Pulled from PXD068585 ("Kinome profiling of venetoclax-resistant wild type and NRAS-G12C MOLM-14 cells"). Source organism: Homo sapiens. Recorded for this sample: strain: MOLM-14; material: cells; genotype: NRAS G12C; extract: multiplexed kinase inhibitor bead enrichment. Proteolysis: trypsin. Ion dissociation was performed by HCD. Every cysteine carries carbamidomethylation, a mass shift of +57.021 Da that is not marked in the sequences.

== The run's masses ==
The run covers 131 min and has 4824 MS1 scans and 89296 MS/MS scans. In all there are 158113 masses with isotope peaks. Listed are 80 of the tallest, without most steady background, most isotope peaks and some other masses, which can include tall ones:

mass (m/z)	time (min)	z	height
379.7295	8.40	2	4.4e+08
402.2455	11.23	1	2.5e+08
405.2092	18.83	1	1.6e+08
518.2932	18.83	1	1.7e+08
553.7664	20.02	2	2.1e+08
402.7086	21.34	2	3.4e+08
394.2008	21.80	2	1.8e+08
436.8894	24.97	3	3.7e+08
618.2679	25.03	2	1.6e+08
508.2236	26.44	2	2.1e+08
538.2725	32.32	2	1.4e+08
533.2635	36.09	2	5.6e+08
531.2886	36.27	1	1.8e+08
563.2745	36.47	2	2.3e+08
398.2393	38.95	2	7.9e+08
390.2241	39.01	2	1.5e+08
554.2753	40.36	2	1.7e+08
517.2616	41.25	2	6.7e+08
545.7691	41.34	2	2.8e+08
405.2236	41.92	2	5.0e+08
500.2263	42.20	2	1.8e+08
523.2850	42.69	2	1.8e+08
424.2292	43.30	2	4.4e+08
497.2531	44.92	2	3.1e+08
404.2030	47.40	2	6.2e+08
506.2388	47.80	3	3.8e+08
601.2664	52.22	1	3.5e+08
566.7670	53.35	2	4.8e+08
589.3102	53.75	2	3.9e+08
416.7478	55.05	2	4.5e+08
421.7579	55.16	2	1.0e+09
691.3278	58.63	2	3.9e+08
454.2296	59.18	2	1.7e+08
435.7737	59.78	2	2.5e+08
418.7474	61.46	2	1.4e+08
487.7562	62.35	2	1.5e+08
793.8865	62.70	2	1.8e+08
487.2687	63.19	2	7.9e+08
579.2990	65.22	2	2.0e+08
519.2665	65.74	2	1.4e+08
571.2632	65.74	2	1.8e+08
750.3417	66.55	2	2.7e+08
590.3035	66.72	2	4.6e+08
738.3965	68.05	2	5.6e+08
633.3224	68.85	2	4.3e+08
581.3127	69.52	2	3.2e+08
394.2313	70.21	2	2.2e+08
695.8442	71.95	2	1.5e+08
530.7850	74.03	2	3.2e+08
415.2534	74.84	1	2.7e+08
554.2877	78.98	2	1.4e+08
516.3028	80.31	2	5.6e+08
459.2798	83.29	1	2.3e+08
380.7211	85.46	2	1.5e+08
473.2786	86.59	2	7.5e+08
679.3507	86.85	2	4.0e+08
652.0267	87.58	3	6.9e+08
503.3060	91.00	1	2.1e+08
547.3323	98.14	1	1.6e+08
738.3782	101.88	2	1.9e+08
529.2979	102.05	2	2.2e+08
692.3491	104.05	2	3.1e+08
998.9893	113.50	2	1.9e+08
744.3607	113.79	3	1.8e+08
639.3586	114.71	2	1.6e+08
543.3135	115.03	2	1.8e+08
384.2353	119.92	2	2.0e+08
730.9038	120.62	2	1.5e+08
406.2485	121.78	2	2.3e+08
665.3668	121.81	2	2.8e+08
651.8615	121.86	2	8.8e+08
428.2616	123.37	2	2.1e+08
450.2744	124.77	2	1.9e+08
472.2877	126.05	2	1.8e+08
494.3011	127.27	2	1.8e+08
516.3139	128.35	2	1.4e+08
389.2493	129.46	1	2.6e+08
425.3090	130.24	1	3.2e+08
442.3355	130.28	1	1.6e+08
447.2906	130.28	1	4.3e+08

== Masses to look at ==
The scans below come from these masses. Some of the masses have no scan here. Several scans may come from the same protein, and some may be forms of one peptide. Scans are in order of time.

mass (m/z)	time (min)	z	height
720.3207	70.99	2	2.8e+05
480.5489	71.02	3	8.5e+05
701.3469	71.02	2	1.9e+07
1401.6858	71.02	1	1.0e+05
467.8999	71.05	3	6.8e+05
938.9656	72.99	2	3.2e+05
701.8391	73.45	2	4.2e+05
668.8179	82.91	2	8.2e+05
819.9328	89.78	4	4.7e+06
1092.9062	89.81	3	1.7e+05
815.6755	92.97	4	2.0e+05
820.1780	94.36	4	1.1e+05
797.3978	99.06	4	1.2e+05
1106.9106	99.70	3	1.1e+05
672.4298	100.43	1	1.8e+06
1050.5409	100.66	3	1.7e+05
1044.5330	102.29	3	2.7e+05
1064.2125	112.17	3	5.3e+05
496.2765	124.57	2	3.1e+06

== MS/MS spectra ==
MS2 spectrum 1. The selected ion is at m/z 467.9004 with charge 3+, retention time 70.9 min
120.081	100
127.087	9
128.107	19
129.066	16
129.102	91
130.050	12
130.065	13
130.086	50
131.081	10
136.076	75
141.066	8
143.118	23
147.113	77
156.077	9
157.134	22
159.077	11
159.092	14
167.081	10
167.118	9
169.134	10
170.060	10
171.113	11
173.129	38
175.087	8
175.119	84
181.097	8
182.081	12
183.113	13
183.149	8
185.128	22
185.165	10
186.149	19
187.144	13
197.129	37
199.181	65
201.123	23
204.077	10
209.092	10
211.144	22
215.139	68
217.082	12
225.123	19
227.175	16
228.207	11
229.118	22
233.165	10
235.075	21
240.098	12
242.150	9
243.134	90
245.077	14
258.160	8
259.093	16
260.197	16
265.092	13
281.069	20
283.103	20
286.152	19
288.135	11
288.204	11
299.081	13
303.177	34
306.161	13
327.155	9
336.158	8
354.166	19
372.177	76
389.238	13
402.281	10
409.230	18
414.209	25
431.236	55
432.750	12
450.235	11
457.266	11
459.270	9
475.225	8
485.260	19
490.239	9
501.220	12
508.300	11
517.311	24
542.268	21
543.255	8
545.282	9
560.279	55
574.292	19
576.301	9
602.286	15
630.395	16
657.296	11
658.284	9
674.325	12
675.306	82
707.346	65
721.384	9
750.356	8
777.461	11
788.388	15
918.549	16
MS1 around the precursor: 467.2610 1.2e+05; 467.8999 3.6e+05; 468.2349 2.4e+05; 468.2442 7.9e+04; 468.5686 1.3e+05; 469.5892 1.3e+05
Identified fragments: 175.119: y1; 303.177: y2; 431.236: y3; 560.279: y4; 675.306: y5; 788.388: y6; 243.134: b2; 372.177: b3; 485.260: b4; 286.152: y2-NH3; 414.209: y3-NH3; 542.268: y4-H2O; 543.255: y4-NH3; 657.296: y5-H2O; 658.284: y5-NH3; 225.123: b2-H2O; 354.166: b3-H2O; 215.139: a2; 457.266: a4; 501.220: internal EELE
Best hit: LEELELDEQQR
Probability correct: 0.99
From: Dual specificity mitogen-activated protein kinase kinase 1 (MAP2K1, Q02750)

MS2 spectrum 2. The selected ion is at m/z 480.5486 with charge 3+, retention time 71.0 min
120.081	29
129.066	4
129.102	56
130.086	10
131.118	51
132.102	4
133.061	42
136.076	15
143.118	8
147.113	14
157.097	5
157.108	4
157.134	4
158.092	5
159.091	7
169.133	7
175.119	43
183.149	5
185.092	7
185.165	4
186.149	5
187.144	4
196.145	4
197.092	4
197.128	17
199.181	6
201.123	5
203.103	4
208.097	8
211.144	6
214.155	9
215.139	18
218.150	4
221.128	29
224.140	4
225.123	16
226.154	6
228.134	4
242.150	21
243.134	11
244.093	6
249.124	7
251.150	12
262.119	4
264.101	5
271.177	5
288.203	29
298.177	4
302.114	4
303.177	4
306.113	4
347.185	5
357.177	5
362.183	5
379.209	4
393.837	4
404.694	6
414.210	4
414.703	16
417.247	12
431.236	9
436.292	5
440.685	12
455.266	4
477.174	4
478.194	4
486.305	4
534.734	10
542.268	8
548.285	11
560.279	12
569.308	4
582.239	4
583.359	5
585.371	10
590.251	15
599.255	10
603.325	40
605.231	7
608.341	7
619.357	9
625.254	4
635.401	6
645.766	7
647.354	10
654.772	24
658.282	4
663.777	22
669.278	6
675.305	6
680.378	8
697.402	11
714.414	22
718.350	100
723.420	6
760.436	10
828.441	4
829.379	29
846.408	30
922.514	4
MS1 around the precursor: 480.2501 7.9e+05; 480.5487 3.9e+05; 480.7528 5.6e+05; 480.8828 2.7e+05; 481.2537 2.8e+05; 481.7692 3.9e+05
Relative to scan 1, this peptide measures about 37.94 Da heavier. Shared peaks include scan 1's b2, y1, y2, y3 and y4.
Identified fragments: 175.119: y1; 303.177: y2; 431.236: y3; 560.279: y4; 478.194: y7^2; 534.734: y8^2; 599.255: y9^2; 663.777: y10^2; 243.134: b2; 157.108: y1-H2O; 158.092: y1-NH3; 414.210: y3-NH3; 542.268: y4-H2O; 590.251: y9-H2O^2; 654.772: y10-H2O^2; 225.123: b2-H2O; 215.139: a2
Best hit: LEELELDEQQR with a calcium ion in place of two protons (+37.947 Da) (unlocalised)
Probability correct: 0.90
From: Dual specificity mitogen-activated protein kinase kinase 1 (MAP2K1, Q02750)

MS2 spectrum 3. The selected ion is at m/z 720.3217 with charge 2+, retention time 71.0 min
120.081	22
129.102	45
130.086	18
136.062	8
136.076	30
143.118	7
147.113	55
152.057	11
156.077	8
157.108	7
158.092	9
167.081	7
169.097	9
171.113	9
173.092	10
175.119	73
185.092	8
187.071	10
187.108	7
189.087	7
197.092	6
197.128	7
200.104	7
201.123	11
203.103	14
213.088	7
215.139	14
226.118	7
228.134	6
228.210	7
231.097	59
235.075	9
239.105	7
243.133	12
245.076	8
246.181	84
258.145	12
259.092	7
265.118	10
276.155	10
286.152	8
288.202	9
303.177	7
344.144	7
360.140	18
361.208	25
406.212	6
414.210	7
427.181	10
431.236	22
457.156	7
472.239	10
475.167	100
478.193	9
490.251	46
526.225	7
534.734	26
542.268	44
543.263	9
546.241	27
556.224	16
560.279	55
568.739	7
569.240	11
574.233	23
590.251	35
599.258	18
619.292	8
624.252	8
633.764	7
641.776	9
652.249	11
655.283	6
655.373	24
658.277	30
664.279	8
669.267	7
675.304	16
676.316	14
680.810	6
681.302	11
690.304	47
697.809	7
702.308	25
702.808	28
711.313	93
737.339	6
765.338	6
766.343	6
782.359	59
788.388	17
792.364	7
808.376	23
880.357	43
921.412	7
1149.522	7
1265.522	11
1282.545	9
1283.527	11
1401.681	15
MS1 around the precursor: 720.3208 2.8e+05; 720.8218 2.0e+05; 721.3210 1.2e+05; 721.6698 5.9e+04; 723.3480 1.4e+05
The same neutral mass as scan 2, at another charge and at about the same time. A modification may sit on another residue here, which would move the fragments between the two sites. Shared peaks include that scan's b2, y1, y2, y3, y4, y7^2, y8^2 and y9^2.
Identified fragments: 175.119: y1; 303.177: y2; 431.236: y3; 560.279: y4; 675.304: y5; 788.388: y6; 478.193: y7^2; 534.734: y8^2; 599.258: y9^2; 243.133: b2; 652.249: b5; 765.338: b6; 880.357: b7; 1265.522: b10; 157.108: y1-H2O; 158.092: y1-NH3; 286.152: y2-NH3; 414.210: y3-NH3; 542.268: y4-H2O; 658.277: y5-NH3; 526.225: y8-NH3^2; 590.251: y9-H2O^2; 215.139: a2; 624.252: a5; 737.339: a6; 711.313: precursor-H2O^2
Best hit: LEELELDEQQR, carrying a calcium ion in place of two protons (+37.947 Da) at an undetermined site
Probability correct: 0.90
From: Dual specificity mitogen-activated protein kinase kinase 1 (MAP2K1, Q02750)

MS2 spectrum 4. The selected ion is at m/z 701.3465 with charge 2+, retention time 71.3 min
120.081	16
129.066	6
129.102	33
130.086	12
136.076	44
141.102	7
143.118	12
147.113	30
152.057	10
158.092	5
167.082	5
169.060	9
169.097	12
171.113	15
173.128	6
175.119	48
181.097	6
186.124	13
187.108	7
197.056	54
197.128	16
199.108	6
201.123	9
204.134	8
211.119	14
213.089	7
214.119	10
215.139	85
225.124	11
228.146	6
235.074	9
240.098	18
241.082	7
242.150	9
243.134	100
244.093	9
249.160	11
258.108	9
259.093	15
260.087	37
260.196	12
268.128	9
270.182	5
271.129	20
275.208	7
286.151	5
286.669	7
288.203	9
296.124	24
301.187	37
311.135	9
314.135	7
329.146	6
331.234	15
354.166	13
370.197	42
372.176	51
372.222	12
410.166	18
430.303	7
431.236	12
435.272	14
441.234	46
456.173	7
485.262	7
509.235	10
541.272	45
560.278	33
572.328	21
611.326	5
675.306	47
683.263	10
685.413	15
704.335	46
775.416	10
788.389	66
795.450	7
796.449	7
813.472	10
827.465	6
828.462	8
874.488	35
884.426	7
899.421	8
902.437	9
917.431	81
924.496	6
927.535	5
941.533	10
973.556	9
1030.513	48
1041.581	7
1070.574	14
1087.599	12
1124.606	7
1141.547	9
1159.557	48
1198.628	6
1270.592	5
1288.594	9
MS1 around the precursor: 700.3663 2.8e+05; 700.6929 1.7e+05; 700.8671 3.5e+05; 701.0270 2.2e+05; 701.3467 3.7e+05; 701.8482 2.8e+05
Same neutral mass as scan 1, in a different charge state and at about the same time. Recurring here: that scan's b2, b3, b4, y1, y3, y4, y5 and y6.
Identified fragments: 175.119: y1; 431.236: y3; 560.278: y4; 675.306: y5; 788.389: y6; 917.431: y7; 1030.513: y8; 1159.557: y9; 1288.594: y10; 243.134: b2; 372.176: b3; 485.262: b4; 158.092: y1-NH3; 286.151: y2-NH3; 899.421: y7-H2O; 1141.547: y9-H2O; 1270.592: y10-H2O; 225.124: b2-H2O; 354.166: b3-H2O; 215.139: a2
Best hit: LEELELDEQQR
Probability correct: 0.99
From: Dual specificity mitogen-activated protein kinase kinase 1 (MAP2K1, Q02750)

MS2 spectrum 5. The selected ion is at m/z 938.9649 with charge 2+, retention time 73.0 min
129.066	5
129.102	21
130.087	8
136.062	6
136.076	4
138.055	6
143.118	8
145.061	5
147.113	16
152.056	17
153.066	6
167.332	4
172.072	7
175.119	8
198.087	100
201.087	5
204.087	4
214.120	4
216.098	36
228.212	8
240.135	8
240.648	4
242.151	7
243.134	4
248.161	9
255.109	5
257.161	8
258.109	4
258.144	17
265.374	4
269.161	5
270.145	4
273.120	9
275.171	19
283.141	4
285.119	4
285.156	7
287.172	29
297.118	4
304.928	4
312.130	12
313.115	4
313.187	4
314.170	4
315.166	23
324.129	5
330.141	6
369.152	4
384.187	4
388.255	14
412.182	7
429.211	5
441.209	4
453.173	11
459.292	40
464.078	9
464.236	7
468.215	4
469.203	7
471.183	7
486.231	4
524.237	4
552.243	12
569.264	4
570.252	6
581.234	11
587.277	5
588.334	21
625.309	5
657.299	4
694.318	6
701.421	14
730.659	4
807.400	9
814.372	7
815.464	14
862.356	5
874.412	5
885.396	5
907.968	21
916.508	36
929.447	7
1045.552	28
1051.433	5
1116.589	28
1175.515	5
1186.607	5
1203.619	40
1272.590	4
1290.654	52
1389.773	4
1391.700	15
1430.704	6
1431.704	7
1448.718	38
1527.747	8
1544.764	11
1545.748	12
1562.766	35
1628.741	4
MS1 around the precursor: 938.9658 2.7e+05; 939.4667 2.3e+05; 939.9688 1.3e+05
Identified fragments: 147.113: y1; 275.171: y2; 388.255: y3; 459.292: y4; 588.334: y5; 701.421: y6; 815.464: y7; 916.508: y8; 1045.552: y9; 1116.589: y10; 1203.619: y11; 1290.654: y12; 1391.700: y13; 1448.718: y14; 1562.766: y15; 145.061: b2; 216.098: b3; 315.166: b4; 429.211: b5; 486.231: b6; 587.277: b7; 129.102: y1-H2O; 130.087: y1-NH3; 257.161: y2-H2O; 258.144: y2-NH3; 1430.704: y14-H2O; 1431.704: y14-NH3; 1544.764: y15-H2O; 1545.748: y15-NH3; 198.087: b3-H2O; 412.182: b5-NH3; 468.215: b6-H2O; 469.203: b6-NH3; 569.264: b7-H2O; 570.252: b7-NH3; 814.372: b10-H2O; 287.172: a4; 172.072: internal NG; 201.087: internal AE; 214.120: internal VN; 242.151: internal LQ; 243.134: internal LE; 255.109: internal NGT-H2O; 273.120: internal NGT; 285.156: internal AVN; 313.187: internal ALQ; 314.170: internal LEA
Best hit: GSAVNGTSSAETNLEALQK
Probability correct: 0.99
From: Dual specificity mitogen-activated protein kinase kinase 1 (MAP2K1, Q02750)

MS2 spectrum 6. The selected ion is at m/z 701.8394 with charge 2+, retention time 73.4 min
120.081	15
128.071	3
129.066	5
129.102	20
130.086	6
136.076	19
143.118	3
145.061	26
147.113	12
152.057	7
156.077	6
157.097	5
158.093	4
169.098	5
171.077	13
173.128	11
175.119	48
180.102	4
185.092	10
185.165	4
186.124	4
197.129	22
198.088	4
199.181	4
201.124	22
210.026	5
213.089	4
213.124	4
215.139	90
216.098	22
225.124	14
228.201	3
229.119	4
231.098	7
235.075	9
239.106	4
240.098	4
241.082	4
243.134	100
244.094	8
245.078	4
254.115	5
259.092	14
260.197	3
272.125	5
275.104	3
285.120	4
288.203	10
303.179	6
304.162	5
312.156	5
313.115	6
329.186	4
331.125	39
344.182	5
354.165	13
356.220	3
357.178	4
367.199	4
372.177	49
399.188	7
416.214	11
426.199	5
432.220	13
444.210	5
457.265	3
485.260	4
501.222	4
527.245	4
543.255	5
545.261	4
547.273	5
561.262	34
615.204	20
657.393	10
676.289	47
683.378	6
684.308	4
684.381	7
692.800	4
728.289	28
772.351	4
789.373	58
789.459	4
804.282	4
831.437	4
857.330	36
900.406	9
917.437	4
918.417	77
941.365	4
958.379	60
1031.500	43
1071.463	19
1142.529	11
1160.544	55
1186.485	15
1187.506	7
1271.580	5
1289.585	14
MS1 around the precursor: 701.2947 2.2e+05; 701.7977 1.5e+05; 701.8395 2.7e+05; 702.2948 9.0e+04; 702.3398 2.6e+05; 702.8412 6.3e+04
Against scan 1, this peptide measures about 0.98 Da heavier. The peaks in common include scan 1's b2, b3, b4 and y1. Shifted by that mass: scan 1's y2 to 304.162, y3 to 432.220, y4 to 561.262, y5 to 676.289, y6 to 789.373.
Identified fragments: 175.119: y1; 304.162: y2; 432.220: y3; 561.262: y4; 676.289: y5; 789.373: y6; 918.417: y7; 1031.500: y8; 1160.544: y9; 1289.585: y10; 243.134: b2; 372.177: b3; 485.260: b4; 158.093: y1-NH3; 543.255: y4-H2O; 772.351: y6-NH3; 900.406: y7-H2O; 1142.529: y9-H2O; 1271.580: y10-H2O; 225.124: b2-H2O; 354.165: b3-H2O; 215.139: a2; 344.182: a3; 457.265: a4; 201.124: internal LD-CO; 229.119: internal LD; 231.098: internal EE-CO; 241.082: internal EE-H2O; 245.078: internal DE; 259.092: internal EE; 356.220: internal LEL; 501.222: internal EELE
Best hit: LEELELDEQQ(+0.98)R
Probability correct: 0.55
Next best: LEELELDEQ(+0.98)QR (0.40)
Positional isomers that this scan does not fully resolve.
From: Dual specificity mitogen-activated protein kinase kinase 1 (MAP2K1, Q02750)

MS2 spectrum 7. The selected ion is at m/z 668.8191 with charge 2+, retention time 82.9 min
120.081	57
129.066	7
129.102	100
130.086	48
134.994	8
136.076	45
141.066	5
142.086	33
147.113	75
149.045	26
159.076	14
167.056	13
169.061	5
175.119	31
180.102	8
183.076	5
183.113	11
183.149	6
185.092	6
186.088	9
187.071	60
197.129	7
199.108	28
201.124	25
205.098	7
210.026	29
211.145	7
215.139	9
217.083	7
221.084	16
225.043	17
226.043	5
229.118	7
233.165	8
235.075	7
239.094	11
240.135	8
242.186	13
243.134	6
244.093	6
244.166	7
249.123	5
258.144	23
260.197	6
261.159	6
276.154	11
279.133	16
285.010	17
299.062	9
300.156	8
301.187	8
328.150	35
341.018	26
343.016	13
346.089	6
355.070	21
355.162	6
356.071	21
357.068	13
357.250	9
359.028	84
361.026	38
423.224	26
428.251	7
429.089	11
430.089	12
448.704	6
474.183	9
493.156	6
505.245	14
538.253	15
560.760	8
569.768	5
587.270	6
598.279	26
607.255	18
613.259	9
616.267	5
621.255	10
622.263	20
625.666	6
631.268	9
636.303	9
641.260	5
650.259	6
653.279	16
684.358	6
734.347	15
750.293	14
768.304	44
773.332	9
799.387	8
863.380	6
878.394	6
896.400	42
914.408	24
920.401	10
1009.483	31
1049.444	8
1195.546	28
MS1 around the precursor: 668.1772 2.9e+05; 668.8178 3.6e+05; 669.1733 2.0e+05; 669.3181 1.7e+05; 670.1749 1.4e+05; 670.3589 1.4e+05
Identified fragments: 147.113: y1; 276.154: y2; 423.224: y3; 538.253: y4; 653.279: y5; 768.304: y6; 896.400: y7; 448.704: y7^2; 1009.483: y8; 505.245: y8^2; 569.768: y9^2; 1195.546: y10; 598.279: y10^2; 142.086: b1; 199.108: b2; 328.150: b3; 684.358: b6; 799.387: b7; 914.408: b8; 129.102: y1-H2O; 130.086: y1-NH3; 258.144: y2-H2O; 750.293: y6-H2O; 878.394: y7-H2O; 560.760: y9-H2O^2; 300.156: a3; 346.089: internal DDD; 428.251: internal GELK; 474.183: internal KDDD; 493.156: internal DDDF; 120.081: imm(F)
Best hit: (+42.01)-VGELKDDDFEK
Probability correct: 0.90
From: Dual specificity mitogen-activated protein kinase kinase 1 (MAP2K1, Q02750)

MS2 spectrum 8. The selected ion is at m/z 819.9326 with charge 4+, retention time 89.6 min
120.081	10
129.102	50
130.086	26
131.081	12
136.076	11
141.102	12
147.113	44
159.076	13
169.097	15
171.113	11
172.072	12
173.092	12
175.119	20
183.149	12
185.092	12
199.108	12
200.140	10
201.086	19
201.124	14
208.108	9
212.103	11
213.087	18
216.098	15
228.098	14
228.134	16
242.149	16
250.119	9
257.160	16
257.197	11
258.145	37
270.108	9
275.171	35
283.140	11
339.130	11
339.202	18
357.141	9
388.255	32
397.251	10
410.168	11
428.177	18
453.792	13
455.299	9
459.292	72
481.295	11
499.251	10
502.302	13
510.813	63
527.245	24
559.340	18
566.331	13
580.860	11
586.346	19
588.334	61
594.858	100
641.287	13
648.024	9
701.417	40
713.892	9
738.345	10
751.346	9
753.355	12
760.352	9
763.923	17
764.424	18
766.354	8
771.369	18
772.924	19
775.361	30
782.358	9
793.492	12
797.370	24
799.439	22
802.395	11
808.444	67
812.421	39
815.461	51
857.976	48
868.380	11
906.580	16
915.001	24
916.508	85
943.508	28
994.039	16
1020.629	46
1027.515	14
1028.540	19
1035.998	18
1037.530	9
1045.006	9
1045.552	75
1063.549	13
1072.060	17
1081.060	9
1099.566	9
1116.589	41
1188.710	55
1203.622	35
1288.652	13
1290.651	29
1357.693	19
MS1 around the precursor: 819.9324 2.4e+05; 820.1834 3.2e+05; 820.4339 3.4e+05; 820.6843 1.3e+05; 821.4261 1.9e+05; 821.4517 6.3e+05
Against scan 5, this peptide measures about 1399.79 Da heavier. Shared peaks include scan 5's y5, y6, y7, y8, y9, y10, y11 and y12.
Identified fragments: 147.113: y1; 275.171: y2; 388.255: y3; 459.292: y4; 588.334: y5; 701.417: y6; 815.461: y7; 916.508: y8; 1045.552: y9; 1116.589: y10; 1203.622: y11; 1290.651: y12; 1045.006: y21^2; 257.197: b2; 129.102: b2^2; 455.299: b4; 793.492: b7; 397.251: b7^2; 906.580: b8; 453.792: b8^2; 510.813: b9^2; 559.340: b10^2; 1188.710: b11; 594.858: b11^2; 772.924: b15^2; 808.444: b16^2; 857.976: b17^2; 915.001: b18^2; 943.508: b19^2; 994.039: b20^2; 1081.060: b22^2; 1288.652: b26^2; 130.086: y1-NH3; 257.160: y2-H2O; 258.145: y2-NH3; 1099.566: y10-NH3; 1035.998: y21-H2O^2; 502.302: b9-NH3^2; 586.346: b11-NH3^2; 763.923: b15-H2O^2; 799.439: b16-H2O^2; 1072.060: b22-H2O^2; 131.081: internal SA-CO; 141.102: internal PA-CO; 159.076: internal SA; 169.097: internal PA; 171.113: internal AV; 172.072: internal NG; 173.092: internal AE-CO; 185.092: internal PD-CO; 199.108: internal PT; 200.140: internal LN-CO; 201.086: internal AE; 212.103: internal NP; 213.087: internal PD; 216.098: internal TN; 228.134: internal LN; 242.149: internal IQ; 270.108: internal PDG; 283.140: internal NPA; 339.202: internal PIQ; 357.141: internal PDGS; 428.177: internal PDGSA; 527.245: internal PDGSAV; 566.331: internal PIQLN; 764.424: b15-H2O^2 iso1
Best hit: KKPTPIQLNPAPDGSAVNGTSSAETNLEALQK
Probability correct: 0.99
From: Dual specificity mitogen-activated protein kinase kinase 1 (MAP2K1, Q02750)

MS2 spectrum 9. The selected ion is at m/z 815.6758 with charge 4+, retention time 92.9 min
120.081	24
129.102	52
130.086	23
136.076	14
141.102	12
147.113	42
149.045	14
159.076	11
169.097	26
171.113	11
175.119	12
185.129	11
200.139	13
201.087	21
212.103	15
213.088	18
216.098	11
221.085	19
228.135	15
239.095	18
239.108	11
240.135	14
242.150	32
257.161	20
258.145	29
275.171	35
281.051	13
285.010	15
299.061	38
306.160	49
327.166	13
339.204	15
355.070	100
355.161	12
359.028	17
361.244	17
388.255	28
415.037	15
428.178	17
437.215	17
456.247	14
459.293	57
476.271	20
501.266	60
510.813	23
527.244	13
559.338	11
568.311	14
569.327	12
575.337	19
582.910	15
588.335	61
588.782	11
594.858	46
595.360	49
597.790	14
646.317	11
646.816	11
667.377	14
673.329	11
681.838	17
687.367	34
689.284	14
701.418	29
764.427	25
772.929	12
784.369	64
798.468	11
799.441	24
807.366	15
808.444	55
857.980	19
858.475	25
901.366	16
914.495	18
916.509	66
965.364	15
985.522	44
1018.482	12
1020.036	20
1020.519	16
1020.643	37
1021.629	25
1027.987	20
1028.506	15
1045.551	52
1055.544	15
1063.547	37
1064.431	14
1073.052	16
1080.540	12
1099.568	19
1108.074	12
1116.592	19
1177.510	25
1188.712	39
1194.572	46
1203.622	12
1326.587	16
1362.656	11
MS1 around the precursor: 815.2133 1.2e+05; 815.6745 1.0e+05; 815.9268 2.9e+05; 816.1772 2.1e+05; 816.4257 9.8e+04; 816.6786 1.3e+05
Compared with scan 8, the neutral mass is about 17.03 Da lighter. Recurring here: that scan's y3, y4, y5, y6, y8, y9, y10 and y11. Shifted by that mass, divided by the ion's charge: scan 8's b20^2 to 985.522.
Identified fragments: 147.113: y1; 275.171: y2; 388.255: y3; 459.293: y4; 588.335: y5; 701.418: y6; 916.509: y8; 1045.551: y9; 1116.592: y10; 1203.622: y11; 129.102: b2^2; 510.813: b9^2; 559.338: b10^2; 1188.712: b11; 594.858: b11^2; 772.929: b15^2; 808.444: b16^2; 857.980: b17^2; 985.522: b20^2; 1108.074: b23^2; 130.086: y1-NH3; 257.161: y2-H2O; 258.145: y2-NH3; 1099.568: y10-NH3; 1027.987: y21-NH3^2; 799.441: b16-H2O^2; 1020.036: b21-H2O^2; 1020.519: b21-NH3^2; 1063.547: b22-H2O^2; 216.098: internal GSA; 339.204: internal PIQ; 355.161: internal SAVN(-17.03); 428.178: internal PDGSA; 527.244: internal PDGSAV; 595.360: b11^2 iso1; 858.475: b17^2 iso1
Best hit: KKPTPIQLNPAPDGSAVN(-17.03)GTSSAETNLEALQK
Probability correct: 0.70
From: Dual specificity mitogen-activated protein kinase kinase 1 (MAP2K1, Q02750), if the peptide is right

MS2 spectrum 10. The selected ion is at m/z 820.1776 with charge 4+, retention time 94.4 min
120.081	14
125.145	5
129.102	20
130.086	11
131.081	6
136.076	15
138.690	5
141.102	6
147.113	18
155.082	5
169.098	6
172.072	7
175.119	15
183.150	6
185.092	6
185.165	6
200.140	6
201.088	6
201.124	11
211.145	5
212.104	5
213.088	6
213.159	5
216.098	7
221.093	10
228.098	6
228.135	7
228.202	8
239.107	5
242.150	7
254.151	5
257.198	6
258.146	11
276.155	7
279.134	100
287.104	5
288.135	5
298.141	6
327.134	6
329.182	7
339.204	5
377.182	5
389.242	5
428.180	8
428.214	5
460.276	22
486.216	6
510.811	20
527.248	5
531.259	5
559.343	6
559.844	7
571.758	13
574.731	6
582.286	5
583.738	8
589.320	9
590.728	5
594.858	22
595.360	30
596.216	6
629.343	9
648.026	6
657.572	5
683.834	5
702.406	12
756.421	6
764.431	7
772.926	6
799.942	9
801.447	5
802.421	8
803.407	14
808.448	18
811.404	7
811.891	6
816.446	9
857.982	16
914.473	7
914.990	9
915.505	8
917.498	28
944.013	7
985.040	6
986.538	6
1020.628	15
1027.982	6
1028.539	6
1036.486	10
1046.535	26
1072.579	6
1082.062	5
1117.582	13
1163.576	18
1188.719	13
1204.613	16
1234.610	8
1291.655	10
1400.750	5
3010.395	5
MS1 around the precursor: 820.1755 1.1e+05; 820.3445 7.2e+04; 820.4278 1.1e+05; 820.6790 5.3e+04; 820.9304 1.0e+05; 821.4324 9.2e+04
Compared with scan 8, the neutral mass is about 0.98 Da heavier. Shared peaks include scan 8's b10^2, b11, b11^2, b15^2, b16^2, b17^2, b18^2 and y1. Moved by the same mass: that scan's y2 to 276.155, y3 to 389.242, y4 to 460.276, y5 to 589.320, y6 to 702.406.
Identified fragments: 147.113: y1; 276.155: y2; 389.242: y3; 460.276: y4; 589.320: y5; 702.406: y6; 816.446: y7; 917.498: y8; 1046.535: y9; 1117.582: y10; 1204.613: y11; 1291.655: y12; 257.198: b2; 129.102: b2^2; 1020.628: b9; 510.811: b9^2; 559.343: b10^2; 1188.719: b11; 594.858: b11^2; 772.926: b15^2; 808.448: b16^2; 857.982: b17^2; 914.990: b18^2; 629.343: b19^3; 130.086: y1-NH3; 258.146: y2-H2O; 1028.539: y9-H2O; 1036.486: y21-H2O^2; 1234.610: y25-NH3^2; 799.942: b16-NH3^2; 985.040: b20-H2O^2; 216.098: internal GSA; 329.182: internal TNL; 339.204: internal PIQ; 428.180: internal PDGSA; 428.214: internal NLEA; 527.248: internal PDGSAV; 559.844: b10^2 iso1; 595.360: b11^2 iso1
Best hit: KKPTPIQLNPAPDGSAVNGTSSAETNLEALQ(+0.98)K
Probability correct: 0.99
From: Dual specificity mitogen-activated protein kinase kinase 1 (MAP2K1, Q02750)

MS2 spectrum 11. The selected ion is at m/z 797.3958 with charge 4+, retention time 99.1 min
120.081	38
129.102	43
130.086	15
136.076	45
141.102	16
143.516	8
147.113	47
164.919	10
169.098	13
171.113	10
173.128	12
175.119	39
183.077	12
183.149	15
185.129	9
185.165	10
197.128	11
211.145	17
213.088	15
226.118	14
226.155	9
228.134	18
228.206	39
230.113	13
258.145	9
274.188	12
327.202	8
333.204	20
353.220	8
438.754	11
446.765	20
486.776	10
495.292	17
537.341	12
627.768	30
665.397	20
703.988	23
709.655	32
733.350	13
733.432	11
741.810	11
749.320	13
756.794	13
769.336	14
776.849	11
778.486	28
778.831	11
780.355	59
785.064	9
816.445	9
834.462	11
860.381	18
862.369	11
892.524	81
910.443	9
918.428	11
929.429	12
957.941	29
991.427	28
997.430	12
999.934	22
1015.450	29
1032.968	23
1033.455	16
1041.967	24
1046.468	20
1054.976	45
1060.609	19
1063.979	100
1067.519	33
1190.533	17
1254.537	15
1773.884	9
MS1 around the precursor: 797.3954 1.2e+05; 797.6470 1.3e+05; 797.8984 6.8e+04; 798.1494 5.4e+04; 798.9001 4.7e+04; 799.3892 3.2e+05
Identified fragments: 147.113: y1; 929.429: y18^2; 957.941: y19^2; 1015.450: y20^2; 1063.979: y21^2; 226.155: b2; 327.202: b3; 537.341: b5; 665.397: b6; 333.204: b6^2; 778.486: b7; 892.524: b8; 446.765: b8^2; 495.292: b9^2; 1060.609: b10; 129.102: y1-H2O; 130.086: y1-NH3; 258.145: y2-NH3; 1054.976: y21-H2O^2; 486.776: b9-NH3^2
Best hit: KPTPIQLNPAPDGSAVNGTSSAETNLEALQK, carrying a calcium ion in place of two protons (+37.947 Da) at an undetermined site
Probability correct: 0.40
From: Dual specificity mitogen-activated protein kinase kinase 1 (MAP2K1, Q02750), if the peptide is right

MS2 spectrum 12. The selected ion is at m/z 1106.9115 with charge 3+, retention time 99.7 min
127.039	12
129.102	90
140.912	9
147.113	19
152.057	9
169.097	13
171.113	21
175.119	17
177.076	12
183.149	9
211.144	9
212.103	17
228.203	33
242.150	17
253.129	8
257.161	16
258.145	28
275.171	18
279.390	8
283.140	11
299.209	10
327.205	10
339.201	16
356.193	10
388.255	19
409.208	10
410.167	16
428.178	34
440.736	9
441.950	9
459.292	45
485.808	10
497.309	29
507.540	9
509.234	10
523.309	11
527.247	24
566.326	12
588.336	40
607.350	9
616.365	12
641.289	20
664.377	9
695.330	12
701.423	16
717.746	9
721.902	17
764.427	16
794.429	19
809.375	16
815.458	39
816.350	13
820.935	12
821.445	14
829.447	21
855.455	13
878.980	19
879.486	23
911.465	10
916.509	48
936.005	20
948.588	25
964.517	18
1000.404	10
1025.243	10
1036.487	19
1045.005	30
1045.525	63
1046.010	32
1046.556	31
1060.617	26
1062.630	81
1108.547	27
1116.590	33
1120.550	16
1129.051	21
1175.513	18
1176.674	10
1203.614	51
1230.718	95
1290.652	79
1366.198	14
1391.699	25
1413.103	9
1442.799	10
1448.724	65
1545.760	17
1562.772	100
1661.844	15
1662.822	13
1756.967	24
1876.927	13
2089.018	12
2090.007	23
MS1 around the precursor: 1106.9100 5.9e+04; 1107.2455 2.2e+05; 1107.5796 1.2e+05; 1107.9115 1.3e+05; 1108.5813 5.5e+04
Against scan 8, this peptide measures about 42.01 Da heavier. Shared peaks include that scan's y5, y6, y7, y8, y10, y11, y12 and y21^2. Moved by the same mass, divided by the ion's charge: scan 8's b2 to 299.209, b4 to 497.309, b8 to 948.588, b11 to 1230.718, b16^2 to 829.447.
Identified fragments: 147.113: y1; 275.171: y2; 388.255: y3; 459.292: y4; 588.336: y5; 701.423: y6; 815.458: y7; 916.509: y8; 1116.590: y10; 1203.614: y11; 1290.652: y12; 1391.699: y13; 1448.724: y14; 1562.772: y15; 1661.844: y16; 1876.927: y19; 2089.018: y21; 1045.005: y21^2; 1129.051: y23^2; 171.113: b1; 299.209: b2; 497.309: b4; 948.588: b8; 1062.630: b9; 1230.718: b11; 1442.799: b13; 721.902: b13^2; 829.447: b16^2; 1756.967: b17; 878.980: b17^2; 936.005: b18^2; 964.517: b19^2; 1366.198: b27^2; 129.102: y1-H2O; 257.161: y2-H2O; 258.145: y2-NH3; 1036.487: y21-NH3^2; 523.309: b9-NH3^2; 607.350: b11-NH3^2; 820.935: b16-NH3^2; 169.097: internal PA; 183.149: internal PI-CO; 211.144: internal PI; 212.103: internal NP; 242.150: internal IQ; 283.140: internal NPA; 327.205: internal KPT; 339.201: internal PIQ; 356.193: internal QLN; 428.178: internal PDGSA; 527.247: internal PDGSAV; 566.326: internal PIQLN; 879.486: b17^2 iso1; 2090.007: y21 iso1
Best hit: (+42.01)-KKPTPIQLNPAPDGSAVNGTSSAETNLEALQK
Probability correct: 0.85
From: Dual specificity mitogen-activated protein kinase kinase 1 (MAP2K1, Q02750)

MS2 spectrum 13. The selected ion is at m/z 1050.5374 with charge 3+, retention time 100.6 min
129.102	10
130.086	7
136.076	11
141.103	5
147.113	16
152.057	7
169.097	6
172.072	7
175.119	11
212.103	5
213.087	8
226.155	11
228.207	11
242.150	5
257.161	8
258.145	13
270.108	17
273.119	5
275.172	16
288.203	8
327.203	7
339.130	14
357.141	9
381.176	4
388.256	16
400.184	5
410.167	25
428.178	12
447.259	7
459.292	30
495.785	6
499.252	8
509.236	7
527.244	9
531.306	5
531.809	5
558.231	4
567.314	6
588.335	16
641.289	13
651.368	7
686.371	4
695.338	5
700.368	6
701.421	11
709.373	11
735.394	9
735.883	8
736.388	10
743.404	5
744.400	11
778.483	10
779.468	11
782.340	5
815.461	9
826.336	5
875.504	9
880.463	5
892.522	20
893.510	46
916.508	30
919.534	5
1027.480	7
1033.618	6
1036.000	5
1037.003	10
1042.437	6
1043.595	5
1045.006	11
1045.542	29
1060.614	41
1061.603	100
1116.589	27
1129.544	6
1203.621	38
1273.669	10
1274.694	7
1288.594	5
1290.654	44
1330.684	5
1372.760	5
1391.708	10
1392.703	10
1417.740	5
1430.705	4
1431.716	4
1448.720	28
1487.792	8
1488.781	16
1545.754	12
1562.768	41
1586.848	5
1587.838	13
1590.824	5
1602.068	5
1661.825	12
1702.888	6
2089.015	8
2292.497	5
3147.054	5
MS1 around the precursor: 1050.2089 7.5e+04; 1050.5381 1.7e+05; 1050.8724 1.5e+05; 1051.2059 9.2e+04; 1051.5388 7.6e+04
Identified fragments: 147.113: y1; 275.172: y2; 388.256: y3; 459.292: y4; 588.335: y5; 701.421: y6; 815.461: y7; 916.508: y8; 1045.542: y9; 1116.589: y10; 1203.621: y11; 1290.654: y12; 1391.708: y13; 1448.720: y14; 1562.768: y15; 1661.825: y16; 2089.015: y21; 1045.006: y21^2; 226.155: b2; 327.203: b3; 779.468: b7; 893.510: b8; 447.259: b8^2; 495.785: b9^2; 1061.603: b10; 531.306: b10^2; 1273.669: b12; 1330.684: b13; 1417.740: b14; 709.373: b14^2; 1488.781: b15; 1587.838: b16; 129.102: y1-H2O; 130.086: y1-NH3; 257.161: y2-H2O; 258.145: y2-NH3; 1430.705: y14-H2O; 1431.716: y14-NH3; 1545.754: y15-NH3; 1036.000: y21-H2O^2; 875.504: b8-H2O; 1043.595: b10-H2O; 700.368: b14-H2O^2; 735.883: b15-H2O^2; 141.103: internal PA-CO; 169.097: internal PA; 172.072: internal NG; 212.103: internal NP; 213.087: internal PD; 242.150: internal LQ; 270.108: internal PDG; 273.119: internal NGT; 357.141: internal PDGS; 381.176: internal PAPD; 428.178: internal PDGSA; 527.244: internal PDGSAV; 567.314: internal PIQ(+0.98)LN; 651.368: internal PTPIQ(+0.98)L; 531.809: b10^2 iso1; 736.388: b15-H2O^2 iso1; 1392.703: y13 iso1
Best hit: KPTPIQ(+0.98)LNPAPDGSAVNGTSSAETNLEALQK
Probability correct: 0.50
Next best: KPTPIQLN(+0.98)PAPDGSAVNGTSSAETNLEALQK (0.45)
Positional isomers that this scan does not fully resolve.
From: Dual specificity mitogen-activated protein kinase kinase 1 (MAP2K1, Q02750)

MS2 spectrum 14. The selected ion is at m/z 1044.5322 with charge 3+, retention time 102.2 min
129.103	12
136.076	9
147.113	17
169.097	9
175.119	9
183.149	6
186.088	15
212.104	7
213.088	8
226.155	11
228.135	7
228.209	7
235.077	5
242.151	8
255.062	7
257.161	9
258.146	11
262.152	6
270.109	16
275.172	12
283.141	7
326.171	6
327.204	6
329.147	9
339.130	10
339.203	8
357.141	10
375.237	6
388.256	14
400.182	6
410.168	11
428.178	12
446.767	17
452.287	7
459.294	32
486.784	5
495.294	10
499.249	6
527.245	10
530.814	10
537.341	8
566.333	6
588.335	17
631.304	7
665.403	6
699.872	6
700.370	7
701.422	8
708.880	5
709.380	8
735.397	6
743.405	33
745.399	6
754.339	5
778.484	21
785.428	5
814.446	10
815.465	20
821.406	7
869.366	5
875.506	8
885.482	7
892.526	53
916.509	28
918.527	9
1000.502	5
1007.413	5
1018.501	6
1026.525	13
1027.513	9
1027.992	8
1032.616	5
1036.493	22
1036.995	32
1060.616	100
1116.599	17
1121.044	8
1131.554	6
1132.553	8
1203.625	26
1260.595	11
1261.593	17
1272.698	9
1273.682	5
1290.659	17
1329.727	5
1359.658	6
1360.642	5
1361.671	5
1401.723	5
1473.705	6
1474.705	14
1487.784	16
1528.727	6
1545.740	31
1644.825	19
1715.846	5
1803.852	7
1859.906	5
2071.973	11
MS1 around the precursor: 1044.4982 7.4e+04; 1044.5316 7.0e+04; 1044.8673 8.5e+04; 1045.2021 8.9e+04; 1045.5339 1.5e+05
Against scan 8, the neutral mass is about 145.13 Da lighter. The peaks in common include that scan's y4, y5, y6, y7, y8, y10, y11 and y12.
Identified fragments: 147.113: y1; 275.172: y2; 388.256: y3; 459.294: y4; 588.335: y5; 701.422: y6; 815.465: y7; 916.509: y8; 1116.599: y10; 1203.625: y11; 1290.659: y12; 1545.740: y15; 1644.825: y16; 1715.846: y17; 1859.906: y19; 2071.973: y21; 1036.493: y21^2; 226.155: b2; 327.204: b3; 537.341: b5; 665.403: b6; 778.484: b7; 892.526: b8; 446.767: b8^2; 495.294: b9^2; 1060.616: b10; 530.814: b10^2; 1272.698: b12; 1329.727: b13; 708.880: b14^2; 1487.784: b15; 129.103: y1-H2O; 257.161: y2-H2O; 258.146: y2-NH3; 1528.727: y15-NH3; 1027.992: y21-NH3^2; 875.506: b8-NH3; 486.784: b9-NH3^2; 699.872: b14-H2O^2; 700.370: b14-NH3^2; 735.397: b15-H2O^2; 785.428: b16-NH3^2; 1032.616: a10; 169.097: internal PA; 212.104: internal NP; 213.088: internal PD; 228.135: internal LN; 242.151: internal IQ; 270.109: internal PDG; 283.141: internal NPA; 339.203: internal PIQ; 357.141: internal PDGS; 428.178: internal PDGSA; 452.287: internal PIQL; 527.245: internal PDGSAV; 566.333: internal PIQLN; 709.380: b14^2 iso1; 1036.995: y21^2 iso1
Best hit: KPTPIQLNPAPDGSAVN(-17.03)GTSSAETNLEALQK
Probability correct: 0.70
From: Dual specificity mitogen-activated protein kinase kinase 1 (MAP2K1, Q02750), if the peptide is right

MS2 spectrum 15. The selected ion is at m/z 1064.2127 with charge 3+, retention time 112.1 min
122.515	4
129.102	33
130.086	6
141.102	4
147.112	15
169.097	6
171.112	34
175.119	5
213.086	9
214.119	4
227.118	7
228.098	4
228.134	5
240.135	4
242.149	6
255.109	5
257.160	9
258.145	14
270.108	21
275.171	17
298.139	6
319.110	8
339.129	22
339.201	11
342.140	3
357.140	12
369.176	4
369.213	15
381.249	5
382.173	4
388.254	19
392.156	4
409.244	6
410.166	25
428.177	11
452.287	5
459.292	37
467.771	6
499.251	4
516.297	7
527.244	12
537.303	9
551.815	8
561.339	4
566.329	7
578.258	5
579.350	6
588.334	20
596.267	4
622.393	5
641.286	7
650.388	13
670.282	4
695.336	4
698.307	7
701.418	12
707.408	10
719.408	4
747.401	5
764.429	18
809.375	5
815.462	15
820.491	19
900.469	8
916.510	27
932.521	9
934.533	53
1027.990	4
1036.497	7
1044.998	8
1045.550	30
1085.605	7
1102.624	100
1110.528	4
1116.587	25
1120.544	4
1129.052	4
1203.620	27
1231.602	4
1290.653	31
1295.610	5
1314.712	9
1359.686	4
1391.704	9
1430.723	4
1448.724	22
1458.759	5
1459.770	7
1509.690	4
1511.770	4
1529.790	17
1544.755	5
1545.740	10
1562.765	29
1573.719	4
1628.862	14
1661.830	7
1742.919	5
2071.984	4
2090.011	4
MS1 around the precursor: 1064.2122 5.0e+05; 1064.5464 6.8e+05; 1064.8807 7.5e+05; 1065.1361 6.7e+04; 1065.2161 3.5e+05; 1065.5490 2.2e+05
Against scan 12, the neutral mass is about 128.10 Da lighter. Shared peaks include that scan's y11, y12, y13, y14, y15, y16, y21^2 and y23^2. Shifted by that mass: that scan's b4 to 369.213 (b3 here), b8 to 820.491 (b7 here), b9 to 934.533 (b8 here), b11 to 1102.624 (b10 here), b13 to 1314.712 (b12 here).
Identified fragments: 147.112: y1; 275.171: y2; 388.254: y3; 459.292: y4; 588.334: y5; 701.418: y6; 815.462: y7; 916.510: y8; 1045.550: y9; 1116.587: y10; 1203.620: y11; 1290.653: y12; 1391.704: y13; 1448.724: y14; 1562.765: y15; 1661.830: y16; 1044.998: y21^2; 1129.052: y23^2; 171.112: b1; 369.213: b3; 579.350: b5; 707.408: b6; 820.491: b7; 934.533: b8; 467.771: b8^2; 516.297: b9^2; 1102.624: b10; 551.815: b10^2; 1314.712: b12; 1458.759: b14; 1529.790: b15; 1628.862: b16; 1742.919: b17; 900.469: b18^2; 129.102: y1-H2O; 130.086: y1-NH3; 257.160: y2-H2O; 258.145: y2-NH3; 1544.755: y15-H2O; 1545.740: y15-NH3; 2071.984: y21-NH3; 1036.497: y21-NH3^2; 1120.544: y23-NH3^2; 561.339: b5-H2O; 1085.605: b10-NH3; 1511.770: b15-H2O; 141.102: internal PA-CO; 169.097: internal PA; 213.086: internal PD; 214.119: internal VN; 228.134: internal LN; 242.149: internal IQ; 270.108: internal PDG; 339.201: internal PIQ; 357.140: internal PDGS; 409.244: internal PTPI; 428.177: internal PDGSA; 452.287: internal PIQL; 527.244: internal PDGSAV; 537.303: internal PTPIQ; 566.329: internal PIQLN; 650.388: internal PTPIQL; 1459.770: b14 iso1
Best hit: (+42.01)-KPTPIQLNPAPDGSAVNGTSSAETNLEALQK
Probability correct: 0.80
From: Dual specificity mitogen-activated protein kinase kinase 1 (MAP2K1, Q02750), if the peptide is right

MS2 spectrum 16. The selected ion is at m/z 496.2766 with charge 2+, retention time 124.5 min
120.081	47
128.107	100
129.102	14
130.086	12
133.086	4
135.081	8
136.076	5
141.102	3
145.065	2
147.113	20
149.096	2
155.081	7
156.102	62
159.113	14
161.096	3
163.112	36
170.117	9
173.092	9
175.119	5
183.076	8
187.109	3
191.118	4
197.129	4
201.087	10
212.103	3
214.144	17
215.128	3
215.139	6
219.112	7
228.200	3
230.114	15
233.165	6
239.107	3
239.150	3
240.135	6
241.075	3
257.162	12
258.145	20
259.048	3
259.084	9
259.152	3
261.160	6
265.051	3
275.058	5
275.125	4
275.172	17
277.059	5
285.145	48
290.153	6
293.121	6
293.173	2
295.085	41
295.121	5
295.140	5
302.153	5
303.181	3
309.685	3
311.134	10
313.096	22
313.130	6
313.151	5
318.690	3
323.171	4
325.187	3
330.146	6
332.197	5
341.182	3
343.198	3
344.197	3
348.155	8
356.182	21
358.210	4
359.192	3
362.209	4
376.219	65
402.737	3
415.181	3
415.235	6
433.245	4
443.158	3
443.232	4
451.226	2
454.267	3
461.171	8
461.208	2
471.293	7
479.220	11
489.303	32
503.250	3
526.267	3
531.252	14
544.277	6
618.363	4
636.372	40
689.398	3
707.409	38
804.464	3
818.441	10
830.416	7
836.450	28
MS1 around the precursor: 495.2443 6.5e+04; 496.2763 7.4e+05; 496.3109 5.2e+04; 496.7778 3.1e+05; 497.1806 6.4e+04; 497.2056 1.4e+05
Identified fragments: 147.113: y1; 275.172: y2; 376.219: y3; 489.303: y4; 636.372: y5; 318.690: y5^2; 707.409: y6; 836.450: y7; 156.102: b1; 285.145: b2; 356.182: b3; 503.250: b4; 129.102: y1-H2O; 130.086: y1-NH3; 257.162: y2-H2O; 258.145: y2-NH3; 358.210: y3-H2O; 359.192: y3-NH3; 471.293: y4-H2O; 618.363: y5-H2O; 309.685: y5-H2O^2; 689.398: y6-H2O; 818.441: y7-H2O; 128.107: a1; 173.092: internal EA-CO; 183.076: internal EA-H2O; 191.118: internal AF-CO; 197.129: internal LT-H2O; 201.087: internal EA; 212.103: internal TQ-H2O; 215.139: internal LT; 219.112: internal AF; 230.114: internal TQ; 233.165: internal FL-CO; 261.160: internal FL; 325.187: internal LTQ-H2O; 330.146: internal EAF-H2O; 332.197: internal AFL; 343.198: internal LTQ; 344.197: internal FLT-H2O; 348.155: internal EAF; 362.209: internal FLT; 433.245: internal AFLT; 120.081: imm(F)
Best hit: (+42.01)-LEAFLTQK
Probability correct: 0.90
From: Dual specificity mitogen-activated protein kinase kinase 1 (MAP2K1, Q02750) (or a close relative)

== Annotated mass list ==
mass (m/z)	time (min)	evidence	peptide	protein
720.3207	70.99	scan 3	LEELELDEQQR with a calcium ion in place of two protons (+37.947 Da); the site is not settled	MAP2K1
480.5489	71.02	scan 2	LEELELDEQQR and a calcium ion in place of two protons (+37.947 Da), position not fixed by the fragments	MAP2K1
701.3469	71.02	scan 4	LEELELDEQQR	MAP2K1
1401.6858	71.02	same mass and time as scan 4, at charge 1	LEELELDEQQR	MAP2K1
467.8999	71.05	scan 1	LEELELDEQQR	MAP2K1
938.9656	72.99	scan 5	GSAVNGTSSAETNLEALQK	MAP2K1
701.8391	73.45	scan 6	LEELELDEQQ(+0.98)R (site uncertain)	MAP2K1
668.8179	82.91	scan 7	(+42.01)-VGELKDDDFEK	MAP2K1
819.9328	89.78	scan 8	KKPTPIQLNPAPDGSAVNGTSSAETNLEALQK	MAP2K1
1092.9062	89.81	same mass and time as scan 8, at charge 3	KKPTPIQLNPAPDGSAVNGTSSAETNLEALQK	MAP2K1
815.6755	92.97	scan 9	KKPTPIQLNPAPDGSAVN(-17.03)GTSSAETNLEALQK (uncertain)	MAP2K1, if the peptide is right
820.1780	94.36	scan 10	KKPTPIQLNPAPDGSAVNGTSSAETNLEALQ(+0.98)K	MAP2K1
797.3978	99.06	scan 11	KPTPIQLNPAPDGSAVNGTSSAETNLEALQK, carrying a calcium ion in place of two protons (+37.947 Da) at an undetermined site (only a guess)	MAP2K1, if the peptide is right
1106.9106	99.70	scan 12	(+42.01)-KKPTPIQLNPAPDGSAVNGTSSAETNLEALQK	MAP2K1
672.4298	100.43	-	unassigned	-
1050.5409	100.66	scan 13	KPTPIQ(+0.98)LNPAPDGSAVNGTSSAETNLEALQK (site uncertain)	MAP2K1
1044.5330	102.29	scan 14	KPTPIQLNPAPDGSAVN(-17.03)GTSSAETNLEALQK (uncertain)	MAP2K1, if the peptide is right
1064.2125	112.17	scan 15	(+42.01)-KPTPIQLNPAPDGSAVNGTSSAETNLEALQK (uncertain)	MAP2K1, if the peptide is right
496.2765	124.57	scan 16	(+42.01)-LEAFLTQK	MAP2K1 (or a close relative)

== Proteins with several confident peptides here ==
- Scans 1, 2, 3, 4, 5, 6, 7, 8, 10, 12, 13 and 16: 6 peptides of Dual specificity mitogen-activated protein kinase kinase 1 (MAP2K1, Q02750). These scans cover residues 4-35, 37-47, 50-57 and 60-70 of its 393 residues. 1 of the peptides could also come from a close relative. Scans 9, 11, 14 and 15 may belong here too.